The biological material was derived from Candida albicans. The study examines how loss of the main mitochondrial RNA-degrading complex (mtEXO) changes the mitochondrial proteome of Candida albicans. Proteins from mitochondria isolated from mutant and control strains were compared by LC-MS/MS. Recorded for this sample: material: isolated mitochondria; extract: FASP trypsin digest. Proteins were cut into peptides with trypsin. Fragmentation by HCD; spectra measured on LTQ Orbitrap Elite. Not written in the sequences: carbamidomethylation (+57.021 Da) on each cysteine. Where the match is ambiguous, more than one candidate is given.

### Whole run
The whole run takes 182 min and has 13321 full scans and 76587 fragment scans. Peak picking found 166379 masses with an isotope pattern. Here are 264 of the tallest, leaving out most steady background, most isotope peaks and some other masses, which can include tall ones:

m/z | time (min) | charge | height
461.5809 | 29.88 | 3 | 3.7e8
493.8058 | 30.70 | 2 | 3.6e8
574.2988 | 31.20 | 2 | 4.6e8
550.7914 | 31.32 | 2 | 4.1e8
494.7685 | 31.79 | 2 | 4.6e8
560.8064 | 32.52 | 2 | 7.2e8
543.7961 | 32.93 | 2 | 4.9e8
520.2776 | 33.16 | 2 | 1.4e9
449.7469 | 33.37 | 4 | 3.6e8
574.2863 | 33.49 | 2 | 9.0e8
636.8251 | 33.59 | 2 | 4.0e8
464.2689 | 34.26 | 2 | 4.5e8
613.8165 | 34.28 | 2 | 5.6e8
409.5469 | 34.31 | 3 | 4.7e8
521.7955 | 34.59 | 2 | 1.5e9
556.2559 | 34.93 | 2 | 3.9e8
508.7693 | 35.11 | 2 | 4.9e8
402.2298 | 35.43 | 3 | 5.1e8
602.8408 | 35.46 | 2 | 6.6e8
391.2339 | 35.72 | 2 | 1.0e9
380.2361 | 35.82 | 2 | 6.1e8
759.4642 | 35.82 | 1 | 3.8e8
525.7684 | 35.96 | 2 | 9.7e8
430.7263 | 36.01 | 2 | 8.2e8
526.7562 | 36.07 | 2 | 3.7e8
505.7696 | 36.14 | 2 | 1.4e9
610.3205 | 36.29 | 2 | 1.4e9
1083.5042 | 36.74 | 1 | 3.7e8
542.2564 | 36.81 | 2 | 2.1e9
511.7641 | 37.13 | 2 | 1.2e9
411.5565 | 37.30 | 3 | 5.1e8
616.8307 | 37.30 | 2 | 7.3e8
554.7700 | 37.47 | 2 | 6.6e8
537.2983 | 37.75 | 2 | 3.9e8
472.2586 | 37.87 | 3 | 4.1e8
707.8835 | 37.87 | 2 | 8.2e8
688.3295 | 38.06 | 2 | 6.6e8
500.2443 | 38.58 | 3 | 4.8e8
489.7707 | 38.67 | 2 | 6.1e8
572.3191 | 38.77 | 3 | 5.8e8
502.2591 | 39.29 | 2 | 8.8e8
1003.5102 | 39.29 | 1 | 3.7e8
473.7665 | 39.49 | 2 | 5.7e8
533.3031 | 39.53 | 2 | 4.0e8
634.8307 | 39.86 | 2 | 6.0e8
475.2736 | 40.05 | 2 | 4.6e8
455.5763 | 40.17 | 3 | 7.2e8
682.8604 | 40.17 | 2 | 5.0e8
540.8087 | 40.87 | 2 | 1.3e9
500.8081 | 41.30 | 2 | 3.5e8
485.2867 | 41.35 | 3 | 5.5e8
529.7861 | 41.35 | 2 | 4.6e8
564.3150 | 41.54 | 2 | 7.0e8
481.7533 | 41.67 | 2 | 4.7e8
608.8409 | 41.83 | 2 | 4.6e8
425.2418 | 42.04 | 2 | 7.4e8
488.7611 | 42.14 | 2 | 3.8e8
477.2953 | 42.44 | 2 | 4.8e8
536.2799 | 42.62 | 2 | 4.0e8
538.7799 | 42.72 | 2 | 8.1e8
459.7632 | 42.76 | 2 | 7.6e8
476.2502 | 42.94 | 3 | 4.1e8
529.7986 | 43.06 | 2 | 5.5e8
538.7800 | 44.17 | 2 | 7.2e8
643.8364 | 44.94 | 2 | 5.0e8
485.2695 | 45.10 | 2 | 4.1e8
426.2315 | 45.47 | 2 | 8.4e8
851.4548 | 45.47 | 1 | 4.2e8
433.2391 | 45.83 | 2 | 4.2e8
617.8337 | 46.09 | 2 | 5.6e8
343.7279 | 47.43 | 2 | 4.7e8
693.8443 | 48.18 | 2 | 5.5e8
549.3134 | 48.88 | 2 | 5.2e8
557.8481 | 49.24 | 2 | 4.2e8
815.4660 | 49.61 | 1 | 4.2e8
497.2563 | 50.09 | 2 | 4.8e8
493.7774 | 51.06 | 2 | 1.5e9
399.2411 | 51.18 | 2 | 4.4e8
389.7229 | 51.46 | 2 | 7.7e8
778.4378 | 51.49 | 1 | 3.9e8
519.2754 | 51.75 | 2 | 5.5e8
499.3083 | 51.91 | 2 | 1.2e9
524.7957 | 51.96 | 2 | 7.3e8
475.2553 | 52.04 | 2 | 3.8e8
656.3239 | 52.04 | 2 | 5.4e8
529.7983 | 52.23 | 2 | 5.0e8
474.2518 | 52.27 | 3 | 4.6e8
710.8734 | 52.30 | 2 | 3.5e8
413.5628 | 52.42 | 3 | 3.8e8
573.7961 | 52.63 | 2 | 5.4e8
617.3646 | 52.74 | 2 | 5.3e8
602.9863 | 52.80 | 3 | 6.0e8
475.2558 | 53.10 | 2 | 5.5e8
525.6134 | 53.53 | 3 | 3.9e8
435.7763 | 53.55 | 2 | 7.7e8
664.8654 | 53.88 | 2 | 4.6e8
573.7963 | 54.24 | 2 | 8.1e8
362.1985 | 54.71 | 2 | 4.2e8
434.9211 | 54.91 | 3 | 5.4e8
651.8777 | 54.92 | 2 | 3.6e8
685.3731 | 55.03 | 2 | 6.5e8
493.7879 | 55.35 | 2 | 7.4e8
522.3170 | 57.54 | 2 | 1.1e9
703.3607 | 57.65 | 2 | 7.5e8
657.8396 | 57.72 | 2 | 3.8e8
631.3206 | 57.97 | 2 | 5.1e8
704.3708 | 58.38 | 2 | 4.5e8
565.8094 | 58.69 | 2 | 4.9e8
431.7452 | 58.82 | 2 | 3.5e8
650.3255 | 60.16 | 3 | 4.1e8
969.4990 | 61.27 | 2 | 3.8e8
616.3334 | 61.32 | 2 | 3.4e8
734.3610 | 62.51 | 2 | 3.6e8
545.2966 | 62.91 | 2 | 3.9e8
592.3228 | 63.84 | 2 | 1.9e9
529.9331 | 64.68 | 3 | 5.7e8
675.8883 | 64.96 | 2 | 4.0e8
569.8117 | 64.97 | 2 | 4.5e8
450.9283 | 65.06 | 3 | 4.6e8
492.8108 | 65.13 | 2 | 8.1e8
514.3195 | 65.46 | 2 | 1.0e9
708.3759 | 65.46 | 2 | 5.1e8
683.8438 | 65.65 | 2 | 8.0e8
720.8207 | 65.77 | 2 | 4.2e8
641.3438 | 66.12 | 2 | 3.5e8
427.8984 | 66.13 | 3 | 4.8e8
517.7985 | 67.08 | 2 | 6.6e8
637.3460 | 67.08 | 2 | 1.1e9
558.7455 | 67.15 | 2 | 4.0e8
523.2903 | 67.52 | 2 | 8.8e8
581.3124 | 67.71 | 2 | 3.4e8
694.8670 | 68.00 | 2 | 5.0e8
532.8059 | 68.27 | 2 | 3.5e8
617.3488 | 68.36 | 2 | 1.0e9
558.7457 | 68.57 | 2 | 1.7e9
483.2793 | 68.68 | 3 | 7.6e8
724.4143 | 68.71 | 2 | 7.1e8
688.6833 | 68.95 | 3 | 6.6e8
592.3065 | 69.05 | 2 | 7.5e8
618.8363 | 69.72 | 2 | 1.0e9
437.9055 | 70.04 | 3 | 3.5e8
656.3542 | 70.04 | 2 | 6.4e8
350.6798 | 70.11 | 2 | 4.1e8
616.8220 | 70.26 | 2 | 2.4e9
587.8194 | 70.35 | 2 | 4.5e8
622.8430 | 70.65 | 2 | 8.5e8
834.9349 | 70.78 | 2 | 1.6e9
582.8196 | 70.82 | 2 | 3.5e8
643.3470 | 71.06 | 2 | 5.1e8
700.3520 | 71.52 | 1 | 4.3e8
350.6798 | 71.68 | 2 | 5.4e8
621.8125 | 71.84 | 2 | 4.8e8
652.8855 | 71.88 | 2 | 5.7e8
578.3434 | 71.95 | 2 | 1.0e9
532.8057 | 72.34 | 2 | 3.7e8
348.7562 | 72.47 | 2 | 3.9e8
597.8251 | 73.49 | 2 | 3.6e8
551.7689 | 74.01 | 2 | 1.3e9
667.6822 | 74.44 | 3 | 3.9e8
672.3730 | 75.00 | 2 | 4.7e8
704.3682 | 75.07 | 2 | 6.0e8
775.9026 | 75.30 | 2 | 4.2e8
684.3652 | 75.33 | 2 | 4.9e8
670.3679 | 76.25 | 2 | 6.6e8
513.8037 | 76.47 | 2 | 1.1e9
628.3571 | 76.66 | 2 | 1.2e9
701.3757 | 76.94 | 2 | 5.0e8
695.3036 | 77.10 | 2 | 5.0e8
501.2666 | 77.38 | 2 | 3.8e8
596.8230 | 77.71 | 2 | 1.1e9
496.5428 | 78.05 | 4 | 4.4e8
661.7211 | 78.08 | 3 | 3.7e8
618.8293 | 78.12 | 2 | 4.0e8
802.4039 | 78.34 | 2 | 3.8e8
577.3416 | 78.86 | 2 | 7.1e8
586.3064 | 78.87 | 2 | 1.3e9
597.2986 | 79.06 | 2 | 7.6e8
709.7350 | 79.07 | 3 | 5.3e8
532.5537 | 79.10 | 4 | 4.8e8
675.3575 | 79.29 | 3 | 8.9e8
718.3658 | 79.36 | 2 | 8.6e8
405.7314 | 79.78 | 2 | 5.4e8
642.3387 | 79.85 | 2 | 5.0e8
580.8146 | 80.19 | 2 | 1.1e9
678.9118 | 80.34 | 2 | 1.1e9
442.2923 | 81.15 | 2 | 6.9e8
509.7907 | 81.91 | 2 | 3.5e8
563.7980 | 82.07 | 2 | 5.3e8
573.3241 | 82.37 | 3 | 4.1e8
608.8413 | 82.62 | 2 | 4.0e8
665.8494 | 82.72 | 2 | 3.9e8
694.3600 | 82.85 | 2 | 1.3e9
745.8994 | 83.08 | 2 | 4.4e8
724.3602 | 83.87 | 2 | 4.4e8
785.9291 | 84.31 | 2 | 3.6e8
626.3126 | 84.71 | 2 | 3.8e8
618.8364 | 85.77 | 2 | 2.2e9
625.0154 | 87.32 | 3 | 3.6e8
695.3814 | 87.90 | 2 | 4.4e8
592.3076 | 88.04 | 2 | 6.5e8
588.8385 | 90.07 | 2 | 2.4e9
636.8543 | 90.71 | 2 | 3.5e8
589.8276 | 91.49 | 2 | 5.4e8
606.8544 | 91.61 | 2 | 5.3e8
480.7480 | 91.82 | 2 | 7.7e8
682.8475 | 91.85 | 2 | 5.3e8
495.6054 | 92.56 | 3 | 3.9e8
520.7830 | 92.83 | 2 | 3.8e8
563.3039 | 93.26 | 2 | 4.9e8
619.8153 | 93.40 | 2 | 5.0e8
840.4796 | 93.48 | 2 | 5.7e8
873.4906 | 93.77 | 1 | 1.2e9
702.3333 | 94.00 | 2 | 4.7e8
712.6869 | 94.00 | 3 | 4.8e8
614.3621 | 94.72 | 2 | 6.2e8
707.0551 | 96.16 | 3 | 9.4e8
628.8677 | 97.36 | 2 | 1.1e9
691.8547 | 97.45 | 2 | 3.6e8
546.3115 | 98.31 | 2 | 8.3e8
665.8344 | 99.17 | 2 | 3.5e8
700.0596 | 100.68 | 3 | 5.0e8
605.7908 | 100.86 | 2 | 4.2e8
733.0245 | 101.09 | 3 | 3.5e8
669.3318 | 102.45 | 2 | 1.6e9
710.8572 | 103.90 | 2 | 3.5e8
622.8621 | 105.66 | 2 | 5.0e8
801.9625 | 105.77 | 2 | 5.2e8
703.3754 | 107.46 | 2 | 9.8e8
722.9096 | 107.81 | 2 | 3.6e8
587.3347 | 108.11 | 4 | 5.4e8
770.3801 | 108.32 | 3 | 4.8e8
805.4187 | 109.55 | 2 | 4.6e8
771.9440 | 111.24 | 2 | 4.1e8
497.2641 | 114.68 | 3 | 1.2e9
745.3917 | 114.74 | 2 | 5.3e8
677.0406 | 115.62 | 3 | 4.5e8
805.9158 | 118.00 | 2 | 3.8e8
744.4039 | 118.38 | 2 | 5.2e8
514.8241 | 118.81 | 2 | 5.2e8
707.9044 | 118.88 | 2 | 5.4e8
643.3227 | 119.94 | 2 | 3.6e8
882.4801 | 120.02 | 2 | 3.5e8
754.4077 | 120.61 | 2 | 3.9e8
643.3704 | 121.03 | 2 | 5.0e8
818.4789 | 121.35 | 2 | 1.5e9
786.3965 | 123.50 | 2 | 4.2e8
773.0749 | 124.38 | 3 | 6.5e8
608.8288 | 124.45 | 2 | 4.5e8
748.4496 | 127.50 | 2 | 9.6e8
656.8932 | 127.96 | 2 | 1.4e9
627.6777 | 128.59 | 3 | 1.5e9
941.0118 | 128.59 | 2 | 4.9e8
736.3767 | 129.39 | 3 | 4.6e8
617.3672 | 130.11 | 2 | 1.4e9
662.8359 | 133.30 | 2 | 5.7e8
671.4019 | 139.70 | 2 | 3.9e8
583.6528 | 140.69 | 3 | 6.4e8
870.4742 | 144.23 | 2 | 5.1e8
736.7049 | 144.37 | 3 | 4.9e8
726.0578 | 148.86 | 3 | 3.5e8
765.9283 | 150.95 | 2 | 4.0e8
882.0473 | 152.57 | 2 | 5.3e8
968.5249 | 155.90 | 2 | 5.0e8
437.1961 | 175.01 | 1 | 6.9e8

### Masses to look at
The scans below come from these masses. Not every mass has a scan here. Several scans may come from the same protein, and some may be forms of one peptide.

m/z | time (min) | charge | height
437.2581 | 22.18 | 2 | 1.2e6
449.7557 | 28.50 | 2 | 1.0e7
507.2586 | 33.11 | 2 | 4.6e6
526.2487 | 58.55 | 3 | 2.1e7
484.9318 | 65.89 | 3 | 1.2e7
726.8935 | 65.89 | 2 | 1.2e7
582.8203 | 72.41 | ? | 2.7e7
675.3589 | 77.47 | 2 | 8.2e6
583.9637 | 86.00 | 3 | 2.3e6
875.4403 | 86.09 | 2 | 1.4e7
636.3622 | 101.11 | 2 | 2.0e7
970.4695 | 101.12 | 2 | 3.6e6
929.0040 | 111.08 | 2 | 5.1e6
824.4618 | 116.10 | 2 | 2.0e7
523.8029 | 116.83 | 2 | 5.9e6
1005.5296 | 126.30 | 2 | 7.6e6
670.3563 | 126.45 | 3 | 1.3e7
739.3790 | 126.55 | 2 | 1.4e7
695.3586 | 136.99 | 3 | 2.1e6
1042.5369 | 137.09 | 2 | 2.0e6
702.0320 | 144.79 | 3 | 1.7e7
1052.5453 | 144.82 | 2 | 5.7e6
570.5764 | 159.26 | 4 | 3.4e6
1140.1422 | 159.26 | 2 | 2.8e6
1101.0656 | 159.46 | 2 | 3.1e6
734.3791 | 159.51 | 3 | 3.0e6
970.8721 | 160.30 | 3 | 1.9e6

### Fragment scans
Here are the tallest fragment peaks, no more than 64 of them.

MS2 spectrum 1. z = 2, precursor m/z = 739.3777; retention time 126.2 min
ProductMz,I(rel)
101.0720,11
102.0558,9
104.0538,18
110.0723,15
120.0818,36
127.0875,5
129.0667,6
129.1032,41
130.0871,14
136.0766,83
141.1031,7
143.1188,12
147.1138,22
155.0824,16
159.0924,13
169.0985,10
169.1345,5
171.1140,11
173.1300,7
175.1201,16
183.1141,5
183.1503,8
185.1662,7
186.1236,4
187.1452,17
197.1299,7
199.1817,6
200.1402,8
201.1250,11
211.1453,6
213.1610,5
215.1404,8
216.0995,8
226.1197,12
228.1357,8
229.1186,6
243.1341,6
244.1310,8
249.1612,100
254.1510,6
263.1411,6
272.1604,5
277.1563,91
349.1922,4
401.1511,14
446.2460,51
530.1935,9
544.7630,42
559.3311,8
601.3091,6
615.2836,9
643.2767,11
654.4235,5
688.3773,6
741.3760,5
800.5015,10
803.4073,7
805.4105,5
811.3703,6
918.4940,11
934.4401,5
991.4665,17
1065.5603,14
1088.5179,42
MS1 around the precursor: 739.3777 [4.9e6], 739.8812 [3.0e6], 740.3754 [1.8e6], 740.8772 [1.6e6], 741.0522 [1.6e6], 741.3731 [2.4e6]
Best candidate: LYLPGMDELPAMK (prob. 99%)
Fragment annotation: 102.0558 is imm E, 104.0538 is imm M, 127.0875 is int PG-CO, 129.1032 is y1-H2O, 130.0871 is y1-NH3, 136.0766 is imm Y, 141.1031 is int PA-CO, 147.1138 is y1, 155.0824 is int PG, 169.0985 is int PA, 183.1503 is int LP-CO, 211.1453 is int LP, 215.1404 is int EL-CO, 243.1341 is int EL, 249.1612 is a2, 277.1563 is b2, 349.1922 is y3, 401.1511 is int PGMD, 446.2460 is y4, 530.1935 is int PGMDE, 544.7630 is y10++, 559.3311 is y5, 601.3091 is y11++, 643.2767 is int PGMDEL, 688.3773 is y6, 803.4073 is y7, 934.4401 is y8, 991.4665 is y9, 1088.5179 is y10

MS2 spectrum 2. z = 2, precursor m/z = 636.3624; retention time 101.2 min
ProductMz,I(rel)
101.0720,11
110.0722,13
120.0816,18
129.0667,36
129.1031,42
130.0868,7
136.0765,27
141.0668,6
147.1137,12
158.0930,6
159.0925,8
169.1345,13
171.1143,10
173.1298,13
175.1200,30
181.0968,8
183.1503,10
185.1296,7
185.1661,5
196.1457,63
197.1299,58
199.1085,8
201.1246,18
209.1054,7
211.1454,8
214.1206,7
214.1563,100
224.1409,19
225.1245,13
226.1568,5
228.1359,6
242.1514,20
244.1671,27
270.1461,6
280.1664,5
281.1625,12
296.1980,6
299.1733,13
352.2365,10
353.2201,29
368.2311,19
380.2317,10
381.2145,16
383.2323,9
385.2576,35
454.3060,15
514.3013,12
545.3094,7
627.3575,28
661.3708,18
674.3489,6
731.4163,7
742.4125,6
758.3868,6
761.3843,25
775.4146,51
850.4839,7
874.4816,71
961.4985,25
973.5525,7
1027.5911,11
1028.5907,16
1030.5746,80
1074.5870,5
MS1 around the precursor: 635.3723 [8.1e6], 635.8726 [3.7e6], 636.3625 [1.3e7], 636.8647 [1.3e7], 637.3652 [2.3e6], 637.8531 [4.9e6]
Best candidate: QIGVVNFEPLR (prob. 99%)
Fragment annotation: 101.0720 is a1, 120.0816 is imm F, 158.0930 is y1-NH3, 171.1143 is int IG, 175.1200 is y1, 183.1503 is int PL-CO, 211.1454 is int PL, 214.1206 is int VN, 214.1563 is a2, 224.1409 is b2-H2O, 225.1245 is b2-NH3, 242.1514 is b2, 281.1625 is b3-H2O, 299.1733 is b3, 368.2311 is y3-NH3, 380.2317 is b4-H2O, 381.2145 is b4-NH3, 385.2576 is y3, 514.3013 is y4, 627.3575 is p-H2O++, 661.3708 is y5, 758.3868 is y6-NH3, 775.4146 is y6, 874.4816 is y7, 973.5525 is y8, 1030.5746 is y9

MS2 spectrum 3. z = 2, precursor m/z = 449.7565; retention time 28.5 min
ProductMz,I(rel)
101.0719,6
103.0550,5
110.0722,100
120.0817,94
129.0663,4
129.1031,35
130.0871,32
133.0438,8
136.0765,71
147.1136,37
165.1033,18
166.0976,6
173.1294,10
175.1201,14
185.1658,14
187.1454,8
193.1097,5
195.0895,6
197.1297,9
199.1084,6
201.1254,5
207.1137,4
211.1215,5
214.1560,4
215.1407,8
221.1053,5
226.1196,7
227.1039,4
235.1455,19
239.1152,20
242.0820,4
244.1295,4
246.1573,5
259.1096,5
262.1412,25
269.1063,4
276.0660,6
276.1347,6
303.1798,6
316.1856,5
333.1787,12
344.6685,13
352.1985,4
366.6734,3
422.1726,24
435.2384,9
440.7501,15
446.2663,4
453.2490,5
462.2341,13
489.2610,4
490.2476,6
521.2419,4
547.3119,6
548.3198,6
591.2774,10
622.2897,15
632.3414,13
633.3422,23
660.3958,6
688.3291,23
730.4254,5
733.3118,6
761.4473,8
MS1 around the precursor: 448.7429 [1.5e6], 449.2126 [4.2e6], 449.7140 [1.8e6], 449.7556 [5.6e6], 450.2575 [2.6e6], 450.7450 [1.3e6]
Best candidate: HTITIADK (prob. 99%)
Fragment annotation: 110.0722 is imm H, 129.1031 is y1-H2O, 130.0871 is y1-NH3, 147.1136 is y1, 211.1215 is a2, 221.1053 is b2-H2O, 239.1152 is b2, 244.1295 is y2-H2O, 262.1412 is y2, 316.1856 is int TIT, 333.1787 is y3, 352.1985 is b3, 435.2384 is b4-H2O, 440.7501 is p-H2O++, 446.2663 is y4, 453.2490 is b4, 547.3119 is y5, 548.3198 is b5-H2O, 660.3958 is y6, 761.4473 is y7

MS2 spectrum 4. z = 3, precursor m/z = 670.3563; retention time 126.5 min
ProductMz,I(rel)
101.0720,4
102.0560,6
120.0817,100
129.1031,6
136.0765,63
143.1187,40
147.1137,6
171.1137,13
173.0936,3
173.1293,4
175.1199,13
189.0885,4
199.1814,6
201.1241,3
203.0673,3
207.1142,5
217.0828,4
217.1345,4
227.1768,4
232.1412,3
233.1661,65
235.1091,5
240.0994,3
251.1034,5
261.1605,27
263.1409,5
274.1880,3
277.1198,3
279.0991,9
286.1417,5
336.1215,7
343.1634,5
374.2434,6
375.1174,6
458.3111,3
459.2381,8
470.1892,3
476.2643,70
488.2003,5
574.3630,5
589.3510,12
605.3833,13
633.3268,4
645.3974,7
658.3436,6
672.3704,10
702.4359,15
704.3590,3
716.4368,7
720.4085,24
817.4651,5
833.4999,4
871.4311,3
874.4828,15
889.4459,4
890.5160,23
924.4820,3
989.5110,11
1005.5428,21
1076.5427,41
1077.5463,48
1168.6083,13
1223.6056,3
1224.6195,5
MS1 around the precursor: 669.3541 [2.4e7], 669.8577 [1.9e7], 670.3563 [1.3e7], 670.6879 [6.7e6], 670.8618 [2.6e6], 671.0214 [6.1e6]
Best candidate: TPATYVAAGGFEQAASLLNK (prob. 90%)
Fragment annotation: 101.0720 is imm Q, 102.0560 is imm E, 120.0817 is imm F, 129.1031 is y1-H2O, 136.0765 is imm Y, 147.1137 is y1, 171.1137 is a2, 261.1605 is y2, 374.2434 is y3, 574.3630 is y5, 633.3268 is b6, 645.3974 is y6, 704.3590 is b7, 716.4368 is y7, 871.4311 is b10-H2O, 889.4459 is b10
Apparently also in the isolation window: LFSDGDLIPFGR, charge 2, m/z 668.85; its peaks: 175.1199 is y1, 232.1412 is y2, 476.2643 is y4, 589.3510 is y5, 702.4359 is y6, 817.4651 is y7, 874.4828 is y8, 989.5110 is y9, 1076.5427 is y10, 1223.6056 is y11

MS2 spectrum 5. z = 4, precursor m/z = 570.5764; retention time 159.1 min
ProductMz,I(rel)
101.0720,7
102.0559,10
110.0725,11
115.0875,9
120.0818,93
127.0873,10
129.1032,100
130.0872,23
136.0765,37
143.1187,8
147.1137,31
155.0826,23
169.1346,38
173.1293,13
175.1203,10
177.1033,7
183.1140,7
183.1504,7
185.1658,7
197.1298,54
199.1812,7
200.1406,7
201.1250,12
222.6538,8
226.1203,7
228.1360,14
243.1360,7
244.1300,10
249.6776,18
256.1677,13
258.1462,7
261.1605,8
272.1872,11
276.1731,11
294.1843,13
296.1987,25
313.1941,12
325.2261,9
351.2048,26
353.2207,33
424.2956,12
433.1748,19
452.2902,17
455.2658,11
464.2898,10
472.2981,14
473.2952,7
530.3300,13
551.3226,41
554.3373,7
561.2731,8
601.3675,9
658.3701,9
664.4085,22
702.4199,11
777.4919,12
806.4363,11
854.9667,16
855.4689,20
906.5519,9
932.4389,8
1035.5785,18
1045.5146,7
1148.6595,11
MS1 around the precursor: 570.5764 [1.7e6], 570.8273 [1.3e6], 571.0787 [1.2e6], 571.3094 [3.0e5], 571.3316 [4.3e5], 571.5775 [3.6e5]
Best candidate: FKPVVPGYDKLEELLSLGFK (prob. 99%)
Fragment annotation: 102.0559 is imm E, 120.0818 is imm F, 129.1032 is y1-H2O, 130.0872 is y1-NH3, 136.0765 is imm Y, 147.1137 is y1, 228.1360 is b4-NH3++, 258.1462 is int SLG, 276.1731 is b2, 294.1843 is y2, 296.1987 is int PVV, 325.2261 is int KPV, 351.2048 is y3, 353.2207 is int VVPG, 424.2956 is int KPVV, 433.1748 is int PGYD, 455.2658 is b4-NH3, 464.2898 is y4, 472.2981 is b4, 551.3226 is y5, 554.3373 is b5-NH3, 561.2731 is int PGYDK, 664.4085 is y6, 777.4919 is y7, 806.4363 is y14++, 854.9667 is y15++, 855.4689 is y15++ isotope, 1035.5785 is y9, 1148.6595 is y10

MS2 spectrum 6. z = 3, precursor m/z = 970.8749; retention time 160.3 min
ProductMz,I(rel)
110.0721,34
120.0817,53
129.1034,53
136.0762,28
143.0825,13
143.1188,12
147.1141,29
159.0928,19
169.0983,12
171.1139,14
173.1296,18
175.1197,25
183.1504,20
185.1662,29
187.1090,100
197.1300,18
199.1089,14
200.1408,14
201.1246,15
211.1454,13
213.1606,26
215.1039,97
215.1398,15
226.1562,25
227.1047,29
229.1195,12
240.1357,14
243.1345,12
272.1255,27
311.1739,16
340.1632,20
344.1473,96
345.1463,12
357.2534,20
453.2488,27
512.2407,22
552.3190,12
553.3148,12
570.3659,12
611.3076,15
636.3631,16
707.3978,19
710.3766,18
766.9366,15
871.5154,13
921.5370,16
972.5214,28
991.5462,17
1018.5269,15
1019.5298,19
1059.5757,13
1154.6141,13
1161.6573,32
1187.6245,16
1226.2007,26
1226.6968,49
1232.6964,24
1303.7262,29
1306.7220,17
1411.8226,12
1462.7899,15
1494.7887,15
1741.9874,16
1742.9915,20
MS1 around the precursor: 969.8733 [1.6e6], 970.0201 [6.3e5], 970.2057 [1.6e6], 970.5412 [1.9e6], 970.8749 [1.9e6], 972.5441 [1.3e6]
Best candidate: DVELPELGDVVPLPKPIGEPVGNWPLK picked at isotope +3 (prob. 80%) or something unlisted (prob. 20%)
Fragment annotation: 129.1034 is y1-H2O, 147.1141 is y1, 159.0928 is imm W, 187.1090 is a2, 215.1039 is b2, 272.1255 is int GDV, 344.1473 is b3, 357.2534 is y3, 512.2407 is int PELGD, 611.3076 is int PELGDV, 871.5154 is y16++, 1226.2007 is y23++, 1226.6968 is y23++ isotope, 1306.7220 is y12, 1741.9874 is y16, 1742.9915 is y16 isotope

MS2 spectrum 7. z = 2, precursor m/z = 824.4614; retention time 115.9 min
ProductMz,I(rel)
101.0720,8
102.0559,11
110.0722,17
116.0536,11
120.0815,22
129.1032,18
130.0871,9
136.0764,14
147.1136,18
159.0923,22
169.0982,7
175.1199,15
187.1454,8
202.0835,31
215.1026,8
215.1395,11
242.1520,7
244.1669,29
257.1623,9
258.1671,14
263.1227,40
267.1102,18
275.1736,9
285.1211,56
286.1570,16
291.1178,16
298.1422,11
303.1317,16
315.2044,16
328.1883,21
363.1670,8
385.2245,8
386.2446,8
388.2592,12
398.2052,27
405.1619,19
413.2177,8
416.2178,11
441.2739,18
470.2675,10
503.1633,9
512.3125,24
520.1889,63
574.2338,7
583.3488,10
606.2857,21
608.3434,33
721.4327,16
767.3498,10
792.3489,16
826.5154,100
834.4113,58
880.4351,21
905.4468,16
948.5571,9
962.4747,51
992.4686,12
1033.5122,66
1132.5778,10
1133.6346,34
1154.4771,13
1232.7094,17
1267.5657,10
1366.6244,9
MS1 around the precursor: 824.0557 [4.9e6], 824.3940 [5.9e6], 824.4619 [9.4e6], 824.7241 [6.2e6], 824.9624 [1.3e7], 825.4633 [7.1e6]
Best candidate: NSTLVGQNIIGYLQK (prob. 99%)
Fragment annotation: 101.0720 is imm Q, 129.1032 is y1-H2O, 130.0871 is y1-NH3, 136.0764 is imm Y, 147.1136 is y1, 202.0835 is b2, 257.1623 is y2-H2O, 275.1736 is y2, 285.1211 is b3-H2O, 303.1317 is b3, 388.2592 is y3, 398.2052 is b4-H2O, 413.2177 is int GQNI, 416.2178 is b4, 608.3434 is y5, 721.4327 is y6, 948.5571 is y8, 1133.6346 is y10, 1232.7094 is y11
Apparently also in the isolation window: TGWLDHGIPAEATESIADHMYR, charge 3, m/z 824.06; its peaks: 175.1199 is y1, 606.2857 is y4, 767.3498 is b7, 792.3489 is y6, 880.4351 is b8, 992.4686 is y8

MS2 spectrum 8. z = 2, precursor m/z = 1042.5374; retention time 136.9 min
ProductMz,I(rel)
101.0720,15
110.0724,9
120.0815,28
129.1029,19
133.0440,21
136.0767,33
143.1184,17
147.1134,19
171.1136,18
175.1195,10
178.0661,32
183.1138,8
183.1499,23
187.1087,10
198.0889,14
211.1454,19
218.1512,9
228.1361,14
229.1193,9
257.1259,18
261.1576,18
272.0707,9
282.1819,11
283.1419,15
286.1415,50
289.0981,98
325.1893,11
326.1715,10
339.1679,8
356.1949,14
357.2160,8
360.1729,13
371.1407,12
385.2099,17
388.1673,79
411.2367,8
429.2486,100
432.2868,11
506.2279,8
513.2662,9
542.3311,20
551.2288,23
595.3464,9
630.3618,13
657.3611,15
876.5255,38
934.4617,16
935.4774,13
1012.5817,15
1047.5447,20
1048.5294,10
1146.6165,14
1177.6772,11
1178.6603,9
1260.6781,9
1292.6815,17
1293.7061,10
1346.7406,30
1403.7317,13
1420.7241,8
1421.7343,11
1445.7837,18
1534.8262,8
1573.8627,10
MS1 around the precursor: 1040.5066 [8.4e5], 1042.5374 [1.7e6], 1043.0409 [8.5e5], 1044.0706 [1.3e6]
Best candidate: CQVYIQN[Deamidated]GMLPLAYTLAK (prob. 90%)
Fragment annotation: 101.0720 is imm Q, 129.1029 is y1-H2O, 133.0440 is a1, 136.0767 is imm Y, 147.1134 is y1, 218.1512 is y2, 272.0707 is b2-NH3, 282.1819 is int PLA, 289.0981 is b2, 360.1729 is a3, 371.1407 is b3-NH3, 388.1673 is b3, 432.2868 is y4, 551.2288 is b4, 595.3464 is y5, 876.5255 is y8, 1177.6772 is y11, 1292.6815 is y12, 1403.7317 is y13-NH3

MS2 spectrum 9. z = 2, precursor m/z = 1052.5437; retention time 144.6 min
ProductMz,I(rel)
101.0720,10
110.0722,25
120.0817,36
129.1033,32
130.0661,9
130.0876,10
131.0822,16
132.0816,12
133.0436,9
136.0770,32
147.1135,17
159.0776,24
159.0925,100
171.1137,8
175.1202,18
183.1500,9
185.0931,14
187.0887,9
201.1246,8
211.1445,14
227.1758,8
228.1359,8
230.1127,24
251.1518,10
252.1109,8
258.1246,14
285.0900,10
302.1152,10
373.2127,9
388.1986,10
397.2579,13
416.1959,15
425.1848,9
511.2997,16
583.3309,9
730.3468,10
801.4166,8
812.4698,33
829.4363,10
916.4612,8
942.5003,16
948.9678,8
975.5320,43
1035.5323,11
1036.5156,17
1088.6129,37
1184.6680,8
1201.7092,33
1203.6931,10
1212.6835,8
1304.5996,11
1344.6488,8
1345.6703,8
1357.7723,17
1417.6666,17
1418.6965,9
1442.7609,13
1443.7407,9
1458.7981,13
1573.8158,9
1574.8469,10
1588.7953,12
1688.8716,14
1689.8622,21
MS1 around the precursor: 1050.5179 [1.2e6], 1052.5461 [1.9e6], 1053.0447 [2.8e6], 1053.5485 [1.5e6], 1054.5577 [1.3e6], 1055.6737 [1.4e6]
Best candidate: SAAWDDTGVLLYSTLNHIK (prob. 99%)
Fragment annotation: 110.0722 is imm H, 129.1033 is y1-H2O, 130.0876 is y1-NH3, 131.0822 is a2, 136.0770 is imm Y, 147.1135 is y1, 159.0776 is b2, 159.0925 is imm W, 227.1758 is int LL, 228.1359 is int LN, 230.1127 is b3, 251.1518 is int HI, 252.1109 is int NH, 258.1246 is int AW, 302.1152 is int WD, 388.1986 is a4, 397.2579 is y3, 416.1959 is b4, 511.2997 is y4, 812.4698 is y7, 975.5320 is y8, 1088.6129 is y9, 1184.6680 is y10-NH3, 1201.7092 is y10, 1357.7723 is y12, 1688.8716 is y15, 1689.8622 is y15 isotope

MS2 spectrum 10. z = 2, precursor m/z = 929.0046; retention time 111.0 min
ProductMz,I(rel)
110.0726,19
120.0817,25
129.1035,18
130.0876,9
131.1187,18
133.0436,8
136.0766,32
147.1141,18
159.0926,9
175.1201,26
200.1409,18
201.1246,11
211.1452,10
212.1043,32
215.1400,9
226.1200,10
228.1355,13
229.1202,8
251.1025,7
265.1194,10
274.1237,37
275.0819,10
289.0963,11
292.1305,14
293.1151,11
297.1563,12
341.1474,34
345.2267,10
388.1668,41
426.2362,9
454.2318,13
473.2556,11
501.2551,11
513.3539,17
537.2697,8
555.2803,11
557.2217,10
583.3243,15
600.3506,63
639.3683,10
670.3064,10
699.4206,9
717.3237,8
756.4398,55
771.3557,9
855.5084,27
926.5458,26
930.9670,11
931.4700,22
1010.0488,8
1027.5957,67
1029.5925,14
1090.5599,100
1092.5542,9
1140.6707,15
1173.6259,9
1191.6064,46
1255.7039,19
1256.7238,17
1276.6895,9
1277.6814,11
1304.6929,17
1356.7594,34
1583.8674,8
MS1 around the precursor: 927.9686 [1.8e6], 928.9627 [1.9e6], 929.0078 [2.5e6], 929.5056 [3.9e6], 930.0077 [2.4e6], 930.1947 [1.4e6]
Best candidate: LCNITDITAVGVPASGLR (prob. 99%)
Fragment annotation: 133.0436 is imm C(cam), 175.1201 is y1, 200.1409 is int NI-CO, 201.1246 is int DI-CO, 215.1400 is int IT, 228.1355 is int NI, 229.1202 is int DI, 274.1237 is b2, 275.0819 is int CN, 345.2267 is y3, 388.1668 is b3, 426.2362 is int PASGL, 473.2556 is a4, 501.2551 is b4, 583.3243 is y6-NH3, 600.3506 is y6, 699.4206 is y7, 717.3237 is b6, 756.4398 is y8, 855.5084 is y9, 926.5458 is y10, 931.4700 is b8, 1027.5957 is y11, 1140.6707 is y12, 1255.7039 is y13, 1356.7594 is y14, 1583.8674 is y16

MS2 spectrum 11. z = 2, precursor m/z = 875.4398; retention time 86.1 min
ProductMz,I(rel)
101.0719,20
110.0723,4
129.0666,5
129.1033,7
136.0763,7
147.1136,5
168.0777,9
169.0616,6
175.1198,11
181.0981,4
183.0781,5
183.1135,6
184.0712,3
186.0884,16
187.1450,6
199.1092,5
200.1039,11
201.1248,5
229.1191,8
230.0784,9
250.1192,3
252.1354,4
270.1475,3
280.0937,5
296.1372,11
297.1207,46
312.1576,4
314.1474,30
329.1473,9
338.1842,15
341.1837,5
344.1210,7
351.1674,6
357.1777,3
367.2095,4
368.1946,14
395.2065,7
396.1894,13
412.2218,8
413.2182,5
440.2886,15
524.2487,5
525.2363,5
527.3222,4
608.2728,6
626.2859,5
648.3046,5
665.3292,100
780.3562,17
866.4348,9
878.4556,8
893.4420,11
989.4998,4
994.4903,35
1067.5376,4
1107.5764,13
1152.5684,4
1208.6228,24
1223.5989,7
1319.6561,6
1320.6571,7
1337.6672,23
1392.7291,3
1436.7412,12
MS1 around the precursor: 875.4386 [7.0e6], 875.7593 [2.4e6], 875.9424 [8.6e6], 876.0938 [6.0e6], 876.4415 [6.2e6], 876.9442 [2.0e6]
Best candidate: QGQVETITIDPTEYR (prob. 99%)
Fragment annotation: 101.0719 is a1, 136.0763 is imm Y, 168.0777 is b2-H2O, 169.0616 is b2-NH3, 175.1198 is y1, 181.0981 is int PT-H2O, 186.0884 is b2, 199.1092 is int PT, 201.1248 is int VE-CO, 229.1191 is int VE, 296.1372 is b3-H2O, 297.1207 is b3-NH3, 314.1474 is b3, 338.1842 is y2, 357.1777 is int QVE, 395.2065 is b4-H2O, 396.1894 is b4-NH3, 413.2182 is b4, 524.2487 is b5-H2O, 525.2363 is b5-NH3, 626.2859 is b6-NH3, 648.3046 is y5-NH3, 665.3292 is y5, 780.3562 is y6, 866.4348 is p-H2O++, 893.4420 is y7, 994.4903 is y8, 1067.5376 is b10-H2O, 1107.5764 is y9, 1208.6228 is y10, 1319.6561 is y11-H2O, 1320.6571 is y11-H2O isotope, 1337.6672 is y11, 1436.7412 is y12

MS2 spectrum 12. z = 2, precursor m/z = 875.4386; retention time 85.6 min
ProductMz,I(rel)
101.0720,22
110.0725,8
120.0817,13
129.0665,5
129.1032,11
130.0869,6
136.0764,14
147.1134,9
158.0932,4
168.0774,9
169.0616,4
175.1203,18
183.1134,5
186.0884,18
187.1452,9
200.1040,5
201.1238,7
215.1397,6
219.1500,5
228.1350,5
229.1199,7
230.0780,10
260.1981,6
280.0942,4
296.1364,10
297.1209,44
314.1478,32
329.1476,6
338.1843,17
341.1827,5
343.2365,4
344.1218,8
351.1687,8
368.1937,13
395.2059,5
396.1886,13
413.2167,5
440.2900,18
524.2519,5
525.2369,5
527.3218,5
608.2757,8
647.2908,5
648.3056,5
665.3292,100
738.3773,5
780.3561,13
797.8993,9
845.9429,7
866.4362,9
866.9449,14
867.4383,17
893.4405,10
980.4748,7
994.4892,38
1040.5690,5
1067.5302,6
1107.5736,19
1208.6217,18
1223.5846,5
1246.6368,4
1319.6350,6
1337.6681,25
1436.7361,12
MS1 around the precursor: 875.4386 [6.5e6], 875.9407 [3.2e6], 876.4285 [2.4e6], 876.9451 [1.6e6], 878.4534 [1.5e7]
The same precursor as scan 11. Shared peaks include that scan's y5, y6, y7, y8, y9, y10, y11 and y12.
Best candidate: QGQVETITIDPTEYR (prob. 99%)
Fragment annotation: 101.0720 is a1, 136.0764 is imm Y, 158.0932 is a2, 168.0774 is b2-H2O, 169.0616 is b2-NH3, 175.1203 is y1, 186.0884 is b2, 187.1452 is int TI-CO, 201.1238 is int VE-CO, 215.1397 is int TI, 228.1350 is int QV, 229.1199 is int VE, 296.1364 is b3-H2O, 297.1209 is b3-NH3, 314.1478 is b3, 338.1843 is y2, 395.2059 is b4-H2O, 396.1886 is b4-NH3, 413.2167 is b4, 524.2519 is b5-H2O, 525.2369 is b5-NH3, 648.3056 is y5-NH3, 665.3292 is y5, 738.3773 is b7-H2O, 780.3561 is y6, 866.4362 is p-H2O++, 866.9449 is p-H2O++ isotope, 893.4405 is y7, 994.4892 is y8, 1107.5736 is y9, 1208.6217 is y10, 1337.6681 is y11, 1436.7361 is y12

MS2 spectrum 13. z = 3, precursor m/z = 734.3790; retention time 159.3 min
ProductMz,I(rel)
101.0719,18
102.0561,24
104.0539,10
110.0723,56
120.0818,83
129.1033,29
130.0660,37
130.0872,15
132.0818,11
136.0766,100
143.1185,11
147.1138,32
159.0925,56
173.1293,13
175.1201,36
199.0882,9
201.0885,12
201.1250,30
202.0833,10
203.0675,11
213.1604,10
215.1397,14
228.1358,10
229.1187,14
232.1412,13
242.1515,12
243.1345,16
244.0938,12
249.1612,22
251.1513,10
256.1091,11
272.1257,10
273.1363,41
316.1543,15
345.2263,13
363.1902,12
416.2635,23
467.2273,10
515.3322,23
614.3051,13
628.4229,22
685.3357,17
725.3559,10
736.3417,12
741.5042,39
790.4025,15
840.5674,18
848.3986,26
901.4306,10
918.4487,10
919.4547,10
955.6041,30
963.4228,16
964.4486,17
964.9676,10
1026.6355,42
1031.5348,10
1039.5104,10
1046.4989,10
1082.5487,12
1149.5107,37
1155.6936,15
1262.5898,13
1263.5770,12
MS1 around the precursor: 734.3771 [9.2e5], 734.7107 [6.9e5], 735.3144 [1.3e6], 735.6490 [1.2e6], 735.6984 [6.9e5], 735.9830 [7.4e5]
Best candidate: SNGLNELAEQILQEANISEK picked at isotope +1 (prob. 75%) or SN[Deamidated]GLNELAEQILQEANISEK (prob. 5%) or something unlisted (prob. 20%)
Fragment annotation, taking the likeliest candidate: 101.0719 is imm Q, 102.0561 is imm E, 129.1033 is y1-H2O, 130.0660 is y2-NH3++, 130.0872 is y1-NH3, 147.1138 is y1, 202.0833 is b2, 363.1902 is y3, 790.4025 is y7, 901.4306 is y8-NH3, 918.4487 is y8, 919.4547 is y8 isotope, 1031.5348 is y9

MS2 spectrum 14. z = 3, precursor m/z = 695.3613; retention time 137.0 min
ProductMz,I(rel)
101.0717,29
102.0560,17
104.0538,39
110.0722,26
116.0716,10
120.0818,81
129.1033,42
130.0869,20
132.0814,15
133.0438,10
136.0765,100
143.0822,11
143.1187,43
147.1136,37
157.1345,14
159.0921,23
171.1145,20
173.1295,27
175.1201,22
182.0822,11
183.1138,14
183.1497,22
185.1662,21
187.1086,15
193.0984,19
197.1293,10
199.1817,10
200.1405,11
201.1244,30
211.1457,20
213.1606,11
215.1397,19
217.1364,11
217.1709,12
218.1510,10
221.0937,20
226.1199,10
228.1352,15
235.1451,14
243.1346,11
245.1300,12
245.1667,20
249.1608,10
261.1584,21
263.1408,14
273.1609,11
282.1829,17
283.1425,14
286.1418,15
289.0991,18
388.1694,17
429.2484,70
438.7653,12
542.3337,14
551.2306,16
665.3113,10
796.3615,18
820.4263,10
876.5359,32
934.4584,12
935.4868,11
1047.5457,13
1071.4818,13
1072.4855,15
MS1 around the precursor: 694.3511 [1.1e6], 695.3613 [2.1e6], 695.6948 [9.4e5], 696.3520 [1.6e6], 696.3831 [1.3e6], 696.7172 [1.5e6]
The same neutral mass as scan 8, in a different charge state and at about the same time. Shared peaks include scan 8's b2, b3, b4, y1 and y2.
Best candidate: CQVYIQN[Deamidated]GMLPLAYTLAK (prob. 65%) or something unlisted (prob. 35%)
Fragment annotation: 101.0717 is imm Q, 104.0538 is imm M, 129.1033 is y1-H2O, 130.0869 is y1-NH3, 133.0438 is a1, 136.0765 is imm Y, 147.1136 is y1, 200.1405 is y2-H2O, 201.1244 is y2-NH3, 218.1510 is y2, 282.1829 is int PLA, 289.0991 is b2, 388.1694 is b3, 438.7653 is y8++, 551.2306 is b4

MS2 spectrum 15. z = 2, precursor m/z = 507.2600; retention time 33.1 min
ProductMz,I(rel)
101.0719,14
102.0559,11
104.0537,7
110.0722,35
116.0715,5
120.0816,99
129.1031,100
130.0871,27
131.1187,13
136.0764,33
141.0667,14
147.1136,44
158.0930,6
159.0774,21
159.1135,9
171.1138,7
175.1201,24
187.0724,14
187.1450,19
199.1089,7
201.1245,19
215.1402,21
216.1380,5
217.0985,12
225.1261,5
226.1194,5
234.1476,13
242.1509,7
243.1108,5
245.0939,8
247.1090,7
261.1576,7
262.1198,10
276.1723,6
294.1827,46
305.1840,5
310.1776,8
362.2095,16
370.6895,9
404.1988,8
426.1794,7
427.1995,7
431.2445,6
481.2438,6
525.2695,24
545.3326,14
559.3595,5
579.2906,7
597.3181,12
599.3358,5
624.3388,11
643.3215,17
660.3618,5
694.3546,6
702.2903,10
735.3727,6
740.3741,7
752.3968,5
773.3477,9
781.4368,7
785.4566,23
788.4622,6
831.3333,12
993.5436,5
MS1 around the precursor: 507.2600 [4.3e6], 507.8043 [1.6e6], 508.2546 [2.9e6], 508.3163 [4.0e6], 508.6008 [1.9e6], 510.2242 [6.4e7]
Best candidate: FNQVYGASK (prob. 99%)
Fragment annotation: 101.0719 is imm Q, 120.0816 is imm F, 129.1031 is y1-H2O, 130.0871 is y1-NH3, 136.0764 is imm Y, 147.1136 is y1, 216.1380 is y2-H2O, 234.1476 is y2, 245.0939 is b2-NH3, 262.1198 is b2, 305.1840 is y3, 362.2095 is y4, 525.2695 is y5, 624.3388 is y6, 735.3727 is y7-NH3, 752.3968 is y7

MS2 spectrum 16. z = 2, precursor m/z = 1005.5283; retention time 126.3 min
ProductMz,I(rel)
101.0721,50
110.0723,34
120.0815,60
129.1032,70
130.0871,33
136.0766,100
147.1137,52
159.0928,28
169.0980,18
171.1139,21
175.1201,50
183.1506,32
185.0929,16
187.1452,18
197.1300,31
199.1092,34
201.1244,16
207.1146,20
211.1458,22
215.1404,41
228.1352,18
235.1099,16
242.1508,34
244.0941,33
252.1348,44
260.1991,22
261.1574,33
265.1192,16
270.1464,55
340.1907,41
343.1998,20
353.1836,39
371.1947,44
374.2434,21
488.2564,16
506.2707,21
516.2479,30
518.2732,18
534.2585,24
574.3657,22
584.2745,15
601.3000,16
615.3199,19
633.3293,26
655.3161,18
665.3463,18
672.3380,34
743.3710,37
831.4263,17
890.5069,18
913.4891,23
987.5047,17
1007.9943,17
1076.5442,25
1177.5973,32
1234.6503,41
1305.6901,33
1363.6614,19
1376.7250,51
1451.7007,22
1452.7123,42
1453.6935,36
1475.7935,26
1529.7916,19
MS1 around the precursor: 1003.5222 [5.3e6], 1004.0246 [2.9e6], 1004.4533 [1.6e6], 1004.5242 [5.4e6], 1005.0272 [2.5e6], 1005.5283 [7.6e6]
Best candidate: TPATYVAAGGFEQAASLLNK picked at isotope +1 (prob. 99%)
Fragment annotation: 101.0721 is imm Q, 120.0815 is imm F, 129.1032 is y1-H2O, 130.0871 is y1-NH3, 136.0766 is imm Y, 147.1137 is y1, 169.0980 is int PA, 171.1139 is a2, 199.1092 is b2, 201.1244 is int SL, 228.1352 is int LN, 242.1508 is a3, 252.1348 is b3-H2O, 261.1574 is y2, 265.1192 is int TY, 270.1464 is b3, 343.1998 is a4, 353.1836 is b4-H2O, 371.1947 is b4, 374.2434 is y3, 516.2479 is b5-H2O, 534.2585 is b5, 615.3199 is b6-H2O, 633.3293 is b6, 1234.6503 is y12, 1305.6901 is y13, 1376.7250 is y14, 1475.7935 is y15

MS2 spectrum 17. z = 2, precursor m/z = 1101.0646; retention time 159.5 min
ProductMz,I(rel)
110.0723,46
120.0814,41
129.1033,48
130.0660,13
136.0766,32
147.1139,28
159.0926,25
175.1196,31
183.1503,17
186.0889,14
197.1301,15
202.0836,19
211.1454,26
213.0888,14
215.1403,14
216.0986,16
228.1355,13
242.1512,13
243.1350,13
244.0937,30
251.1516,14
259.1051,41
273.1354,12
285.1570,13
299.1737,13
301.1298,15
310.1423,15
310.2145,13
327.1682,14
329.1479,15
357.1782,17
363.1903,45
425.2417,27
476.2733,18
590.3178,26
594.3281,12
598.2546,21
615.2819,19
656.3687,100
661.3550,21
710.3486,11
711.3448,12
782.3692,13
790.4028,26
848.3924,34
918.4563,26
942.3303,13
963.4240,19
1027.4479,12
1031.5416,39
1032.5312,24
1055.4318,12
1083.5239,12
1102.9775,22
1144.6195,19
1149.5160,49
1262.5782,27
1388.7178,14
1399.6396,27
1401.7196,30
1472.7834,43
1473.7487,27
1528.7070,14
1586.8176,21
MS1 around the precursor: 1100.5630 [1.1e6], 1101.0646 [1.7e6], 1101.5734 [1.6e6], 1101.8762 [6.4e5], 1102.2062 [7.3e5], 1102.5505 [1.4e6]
Best candidate: SNGLNELAEQILQEANISEK picked at isotope +1 (prob. 99%)
Fragment annotation: 129.1033 is y1-H2O, 147.1139 is y1, 202.0836 is b2, 259.1051 is b3, 285.1570 is int NGL, 299.1737 is int ANI, 329.1479 is int AEQ, 357.1782 is int LNE, 363.1903 is y3, 476.2733 is y4, 590.3178 is y5, 598.2546 is b6-NH3, 615.2819 is b6, 661.3550 is y6, 710.3486 is b7-H2O, 782.3692 is b8-NH3, 790.4028 is y7, 918.4563 is y8, 1031.5416 is y9, 1144.6195 is y10, 1401.7196 is y12, 1472.7834 is y13

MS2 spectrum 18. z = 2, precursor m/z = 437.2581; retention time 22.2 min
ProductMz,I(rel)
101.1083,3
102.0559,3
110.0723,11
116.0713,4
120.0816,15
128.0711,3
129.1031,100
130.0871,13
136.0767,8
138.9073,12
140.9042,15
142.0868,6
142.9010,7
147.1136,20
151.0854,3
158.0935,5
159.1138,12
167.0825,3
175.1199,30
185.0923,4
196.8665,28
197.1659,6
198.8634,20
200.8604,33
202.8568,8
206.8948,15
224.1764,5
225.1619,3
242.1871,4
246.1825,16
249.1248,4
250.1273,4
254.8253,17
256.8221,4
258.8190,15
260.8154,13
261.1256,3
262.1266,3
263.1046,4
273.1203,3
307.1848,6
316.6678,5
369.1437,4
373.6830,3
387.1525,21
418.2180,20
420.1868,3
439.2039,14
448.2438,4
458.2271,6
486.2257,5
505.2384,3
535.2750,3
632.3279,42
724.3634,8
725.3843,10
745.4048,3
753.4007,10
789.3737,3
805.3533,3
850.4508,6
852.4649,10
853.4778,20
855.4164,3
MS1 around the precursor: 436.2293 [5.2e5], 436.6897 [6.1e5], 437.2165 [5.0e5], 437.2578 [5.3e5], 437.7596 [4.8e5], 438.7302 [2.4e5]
Best candidate: KLPSSDVK (prob. 99%)
Fragment annotation: 101.1083 is a1, 129.1031 is y1-H2O, 130.0871 is y1-NH3, 147.1136 is y1, 224.1764 is b2-H2O, 225.1619 is b2-NH3, 242.1871 is b2, 246.1825 is y2, 316.6678 is y6++, 448.2438 is y4, 535.2750 is y5, 632.3279 is y6

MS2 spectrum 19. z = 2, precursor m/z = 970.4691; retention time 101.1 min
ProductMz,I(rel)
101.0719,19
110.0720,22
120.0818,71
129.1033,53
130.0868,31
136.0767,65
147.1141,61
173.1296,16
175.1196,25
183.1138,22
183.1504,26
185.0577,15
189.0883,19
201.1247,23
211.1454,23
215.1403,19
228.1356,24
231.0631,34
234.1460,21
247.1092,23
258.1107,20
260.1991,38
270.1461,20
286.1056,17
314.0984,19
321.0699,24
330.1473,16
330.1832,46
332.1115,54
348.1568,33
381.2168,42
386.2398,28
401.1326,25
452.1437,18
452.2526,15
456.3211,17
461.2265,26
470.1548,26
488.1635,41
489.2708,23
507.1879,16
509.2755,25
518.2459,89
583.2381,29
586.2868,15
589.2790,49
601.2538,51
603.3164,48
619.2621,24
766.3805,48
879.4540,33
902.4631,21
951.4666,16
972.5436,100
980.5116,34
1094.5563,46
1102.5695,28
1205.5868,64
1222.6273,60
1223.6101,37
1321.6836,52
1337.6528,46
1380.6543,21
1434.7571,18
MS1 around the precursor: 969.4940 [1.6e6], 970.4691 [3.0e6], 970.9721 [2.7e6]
Best candidate: DDTSSLVQNTLYNNDIK (prob. 99%)
Fragment annotation: 101.0719 is imm Q, 129.1033 is y1-H2O, 130.0868 is y1-NH3, 136.0767 is imm Y, 147.1141 is y1, 173.1296 is int SL-CO, 183.1138 is int SL-H2O, 189.0883 is int TS, 201.1247 is int SL, 215.1403 is int TL, 228.1356 is int VQ, 231.0631 is b2, 260.1991 is y2, 314.0984 is b3-H2O, 332.1115 is b3, 401.1326 is b4-H2O, 488.1635 is b5-H2O, 489.2708 is y4, 507.1879 is int YNND, 586.2868 is y5-NH3, 601.2538 is b6-H2O, 603.3164 is y5, 619.2621 is b6, 766.3805 is y6, 980.5116 is y8, 1094.5563 is y9, 1205.5868 is y10-NH3, 1222.6273 is y10, 1321.6836 is y11

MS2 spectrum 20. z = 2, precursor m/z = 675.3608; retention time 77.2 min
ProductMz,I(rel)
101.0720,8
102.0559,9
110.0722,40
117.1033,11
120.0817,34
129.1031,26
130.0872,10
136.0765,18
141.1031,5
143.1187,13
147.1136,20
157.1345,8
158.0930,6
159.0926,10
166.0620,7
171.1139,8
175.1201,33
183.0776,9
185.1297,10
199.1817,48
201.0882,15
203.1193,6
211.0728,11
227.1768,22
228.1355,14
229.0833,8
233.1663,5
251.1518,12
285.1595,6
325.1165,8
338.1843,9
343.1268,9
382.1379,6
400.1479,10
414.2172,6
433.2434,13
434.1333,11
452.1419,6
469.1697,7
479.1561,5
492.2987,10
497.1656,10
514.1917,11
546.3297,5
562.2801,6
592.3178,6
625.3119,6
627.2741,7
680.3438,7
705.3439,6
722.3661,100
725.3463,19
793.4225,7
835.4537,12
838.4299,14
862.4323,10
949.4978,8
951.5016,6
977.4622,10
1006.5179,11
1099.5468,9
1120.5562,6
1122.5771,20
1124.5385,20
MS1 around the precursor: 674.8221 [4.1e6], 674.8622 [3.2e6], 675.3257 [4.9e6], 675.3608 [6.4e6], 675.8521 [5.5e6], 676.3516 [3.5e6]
Best candidate: VQGNLIYCLNR (prob. 90%)
Fragment annotation: 101.0720 is imm Q, 136.0765 is imm Y, 158.0930 is y1-NH3, 175.1201 is y1, 228.1355 is b2, 285.1595 is b3, 562.2801 is y4, 725.3463 is y5, 838.4299 is y6, 1122.5771 is y9

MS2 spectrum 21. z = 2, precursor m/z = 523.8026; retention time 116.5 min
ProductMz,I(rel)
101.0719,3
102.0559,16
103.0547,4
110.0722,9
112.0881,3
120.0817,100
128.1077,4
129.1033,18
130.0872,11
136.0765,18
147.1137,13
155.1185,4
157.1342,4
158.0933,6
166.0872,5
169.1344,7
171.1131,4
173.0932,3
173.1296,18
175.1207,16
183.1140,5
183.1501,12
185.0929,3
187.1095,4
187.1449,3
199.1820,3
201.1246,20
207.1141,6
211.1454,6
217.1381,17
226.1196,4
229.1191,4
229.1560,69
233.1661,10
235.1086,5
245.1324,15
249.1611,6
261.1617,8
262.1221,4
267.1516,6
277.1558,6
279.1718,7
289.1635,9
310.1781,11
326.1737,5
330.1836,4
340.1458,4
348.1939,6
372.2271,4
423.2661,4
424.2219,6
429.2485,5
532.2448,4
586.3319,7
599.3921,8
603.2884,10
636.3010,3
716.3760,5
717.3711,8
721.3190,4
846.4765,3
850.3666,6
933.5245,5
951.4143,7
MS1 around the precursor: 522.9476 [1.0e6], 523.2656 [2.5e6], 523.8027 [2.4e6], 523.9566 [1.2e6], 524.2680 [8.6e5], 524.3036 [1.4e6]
Best candidate: LSFLYLYK (prob. 99%)
Fragment annotation: 120.0817 is imm F, 129.1033 is y1-H2O, 130.0872 is y1-NH3, 136.0765 is imm Y, 147.1137 is y1, 173.1296 is a2, 183.1140 is b2-H2O, 201.1246 is b2, 310.1781 is y2, 330.1836 is b3-H2O, 348.1939 is b3, 423.2661 is y3, 586.3319 is y4, 846.4765 is y6, 933.5245 is y7

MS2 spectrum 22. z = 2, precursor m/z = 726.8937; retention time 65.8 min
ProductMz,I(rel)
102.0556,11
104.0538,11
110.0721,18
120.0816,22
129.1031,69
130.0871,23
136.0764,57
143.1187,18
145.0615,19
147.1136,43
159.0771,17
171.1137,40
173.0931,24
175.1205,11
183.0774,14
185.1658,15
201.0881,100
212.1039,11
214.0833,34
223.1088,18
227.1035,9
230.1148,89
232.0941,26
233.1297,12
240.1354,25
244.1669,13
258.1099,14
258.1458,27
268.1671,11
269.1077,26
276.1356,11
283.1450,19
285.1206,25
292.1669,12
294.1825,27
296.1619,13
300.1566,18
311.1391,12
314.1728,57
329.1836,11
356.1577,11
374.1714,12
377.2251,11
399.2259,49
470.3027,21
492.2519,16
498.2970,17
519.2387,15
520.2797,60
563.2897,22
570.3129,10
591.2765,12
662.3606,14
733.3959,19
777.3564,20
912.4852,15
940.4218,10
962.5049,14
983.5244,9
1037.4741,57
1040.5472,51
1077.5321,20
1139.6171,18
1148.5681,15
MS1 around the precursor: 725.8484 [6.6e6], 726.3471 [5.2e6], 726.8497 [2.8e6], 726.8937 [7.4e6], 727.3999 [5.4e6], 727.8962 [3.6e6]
Best candidate: EALVGATYKPEFK (prob. 99%)
Fragment annotation: 102.0556 is a1, 120.0816 is imm F, 129.1031 is y1-H2O, 130.0871 is y1-NH3, 136.0764 is imm Y, 147.1136 is y1, 173.0931 is a2, 183.0774 is b2-H2O, 201.0881 is b2, 212.1039 is int GAT-H2O, 230.1148 is int GAT, 294.1825 is y2, 296.1619 is b3-H2O, 314.1728 is b3, 329.1836 is int VGAT, 520.2797 is y4, 570.3129 is y10++, 912.4852 is y7, 983.5244 is y8, 1040.5472 is y9, 1139.6171 is y10
Apparently also in the isolation window: SGSAADTQAVADMVK, charge 2, m/z 725.85; its peaks: 145.0615 is b2, 232.0941 is b3, 374.1714 is b5, 377.2251 is y3, 492.2519 is y4, 563.2897 is y5, 662.3606 is y6, 733.3959 is y7, 962.5049 is y9, 1077.5321 is y10, 1148.5681 is y11

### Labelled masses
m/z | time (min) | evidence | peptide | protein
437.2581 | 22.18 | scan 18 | KLPSSDVK | Coatomer subunit alpha (A0A1D8PJB0)
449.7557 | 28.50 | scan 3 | HTITIADK | Coatomer subunit alpha (A0A1D8PJB0)
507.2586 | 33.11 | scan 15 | FNQVYGASK | Coatomer subunit alpha (A0A1D8PJB0)
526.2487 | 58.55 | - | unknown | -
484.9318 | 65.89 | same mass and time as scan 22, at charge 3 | EALVGATYKPEFK | Coatomer subunit alpha (A0A1D8PJB0)
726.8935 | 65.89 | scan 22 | EALVGATYKPEFK | Coatomer subunit alpha (A0A1D8PJB0)
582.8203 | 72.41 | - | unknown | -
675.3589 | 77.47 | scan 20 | VQGNLIYCLNR | Coatomer subunit alpha (A0A1D8PJB0)
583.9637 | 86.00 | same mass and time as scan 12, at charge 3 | QGQVETITIDPTEYR | Coatomer subunit alpha (A0A1D8PJB0)
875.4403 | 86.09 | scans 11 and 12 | QGQVETITIDPTEYR | Coatomer subunit alpha (A0A1D8PJB0)
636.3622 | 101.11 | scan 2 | QIGVVNFEPLR | Coatomer subunit alpha (A0A1D8PJB0)
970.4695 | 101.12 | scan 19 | DDTSSLVQNTLYNNDIK | Coatomer subunit alpha (A0A1D8PJB0)
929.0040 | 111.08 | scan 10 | LCNITDITAVGVPASGLR | Coatomer subunit alpha (A0A1D8PJB0)
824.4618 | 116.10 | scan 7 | NSTLVGQNIIGYLQK | Coatomer subunit alpha (A0A1D8PJB0)
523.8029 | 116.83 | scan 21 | LSFLYLYK | Coatomer subunit alpha (A0A1D8PJB0)
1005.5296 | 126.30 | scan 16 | TPATYVAAGGFEQAASLLNK picked at isotope +1 | Coatomer subunit alpha (A0A1D8PJB0)
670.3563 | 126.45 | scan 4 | TPATYVAAGGFEQAASLLNK | Coatomer subunit alpha (A0A1D8PJB0)
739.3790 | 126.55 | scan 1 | LYLPGMDELPAMK | Coatomer subunit alpha (A0A1D8PJB0)
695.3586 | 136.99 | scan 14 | CQVYIQN[Deamidated]GMLPLAYTLAK (uncertain) | Coatomer subunit alpha (A0A1D8PJB0), if the peptide is right
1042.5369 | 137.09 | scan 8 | CQVYIQN[Deamidated]GMLPLAYTLAK | Coatomer subunit alpha (A0A1D8PJB0)
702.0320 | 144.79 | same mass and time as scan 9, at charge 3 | SAAWDDTGVLLYSTLNHIK | Coatomer subunit alpha (A0A1D8PJB0)
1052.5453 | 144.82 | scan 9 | SAAWDDTGVLLYSTLNHIK | Coatomer subunit alpha (A0A1D8PJB0)
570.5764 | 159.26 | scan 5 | FKPVVPGYDKLEELLSLGFK | Coatomer subunit alpha (A0A1D8PJB0)
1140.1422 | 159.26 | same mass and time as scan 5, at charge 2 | FKPVVPGYDKLEELLSLGFK | Coatomer subunit alpha (A0A1D8PJB0)
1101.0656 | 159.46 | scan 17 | SNGLNELAEQILQEANISEK picked at isotope +1 | Coatomer subunit alpha (A0A1D8PJB0)
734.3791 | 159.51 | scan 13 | SNGLNELAEQILQEANISEK picked at isotope +1 (uncertain) | Coatomer subunit alpha (A0A1D8PJB0), if the peptide is right
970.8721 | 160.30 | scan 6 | DVELPELGDVVPLPKPIGEPVGNWPLK picked at isotope +3 (uncertain) | Coatomer subunit alpha (A0A1D8PJB0), if the peptide is right

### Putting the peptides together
- Scans 1, 2, 3, 4, 5, 7, 8, 9, 10, 11, 12, 15, 16, 17, 18, 19, 20, 21 and 22: 17 peptides of Coatomer subunit alpha (CAALFM_C301720CA, A0A1D8PJB0). These scans cover residues 520-527, 543-561, 584-609, 628-642, 714-721, 738-754, 757-794, 930-960, 963-984, 999-1018, 1075-1082, 1186-1198 and 1201-1218 of its 1221 residues. Scans 6, 13 and 14 may belong here too.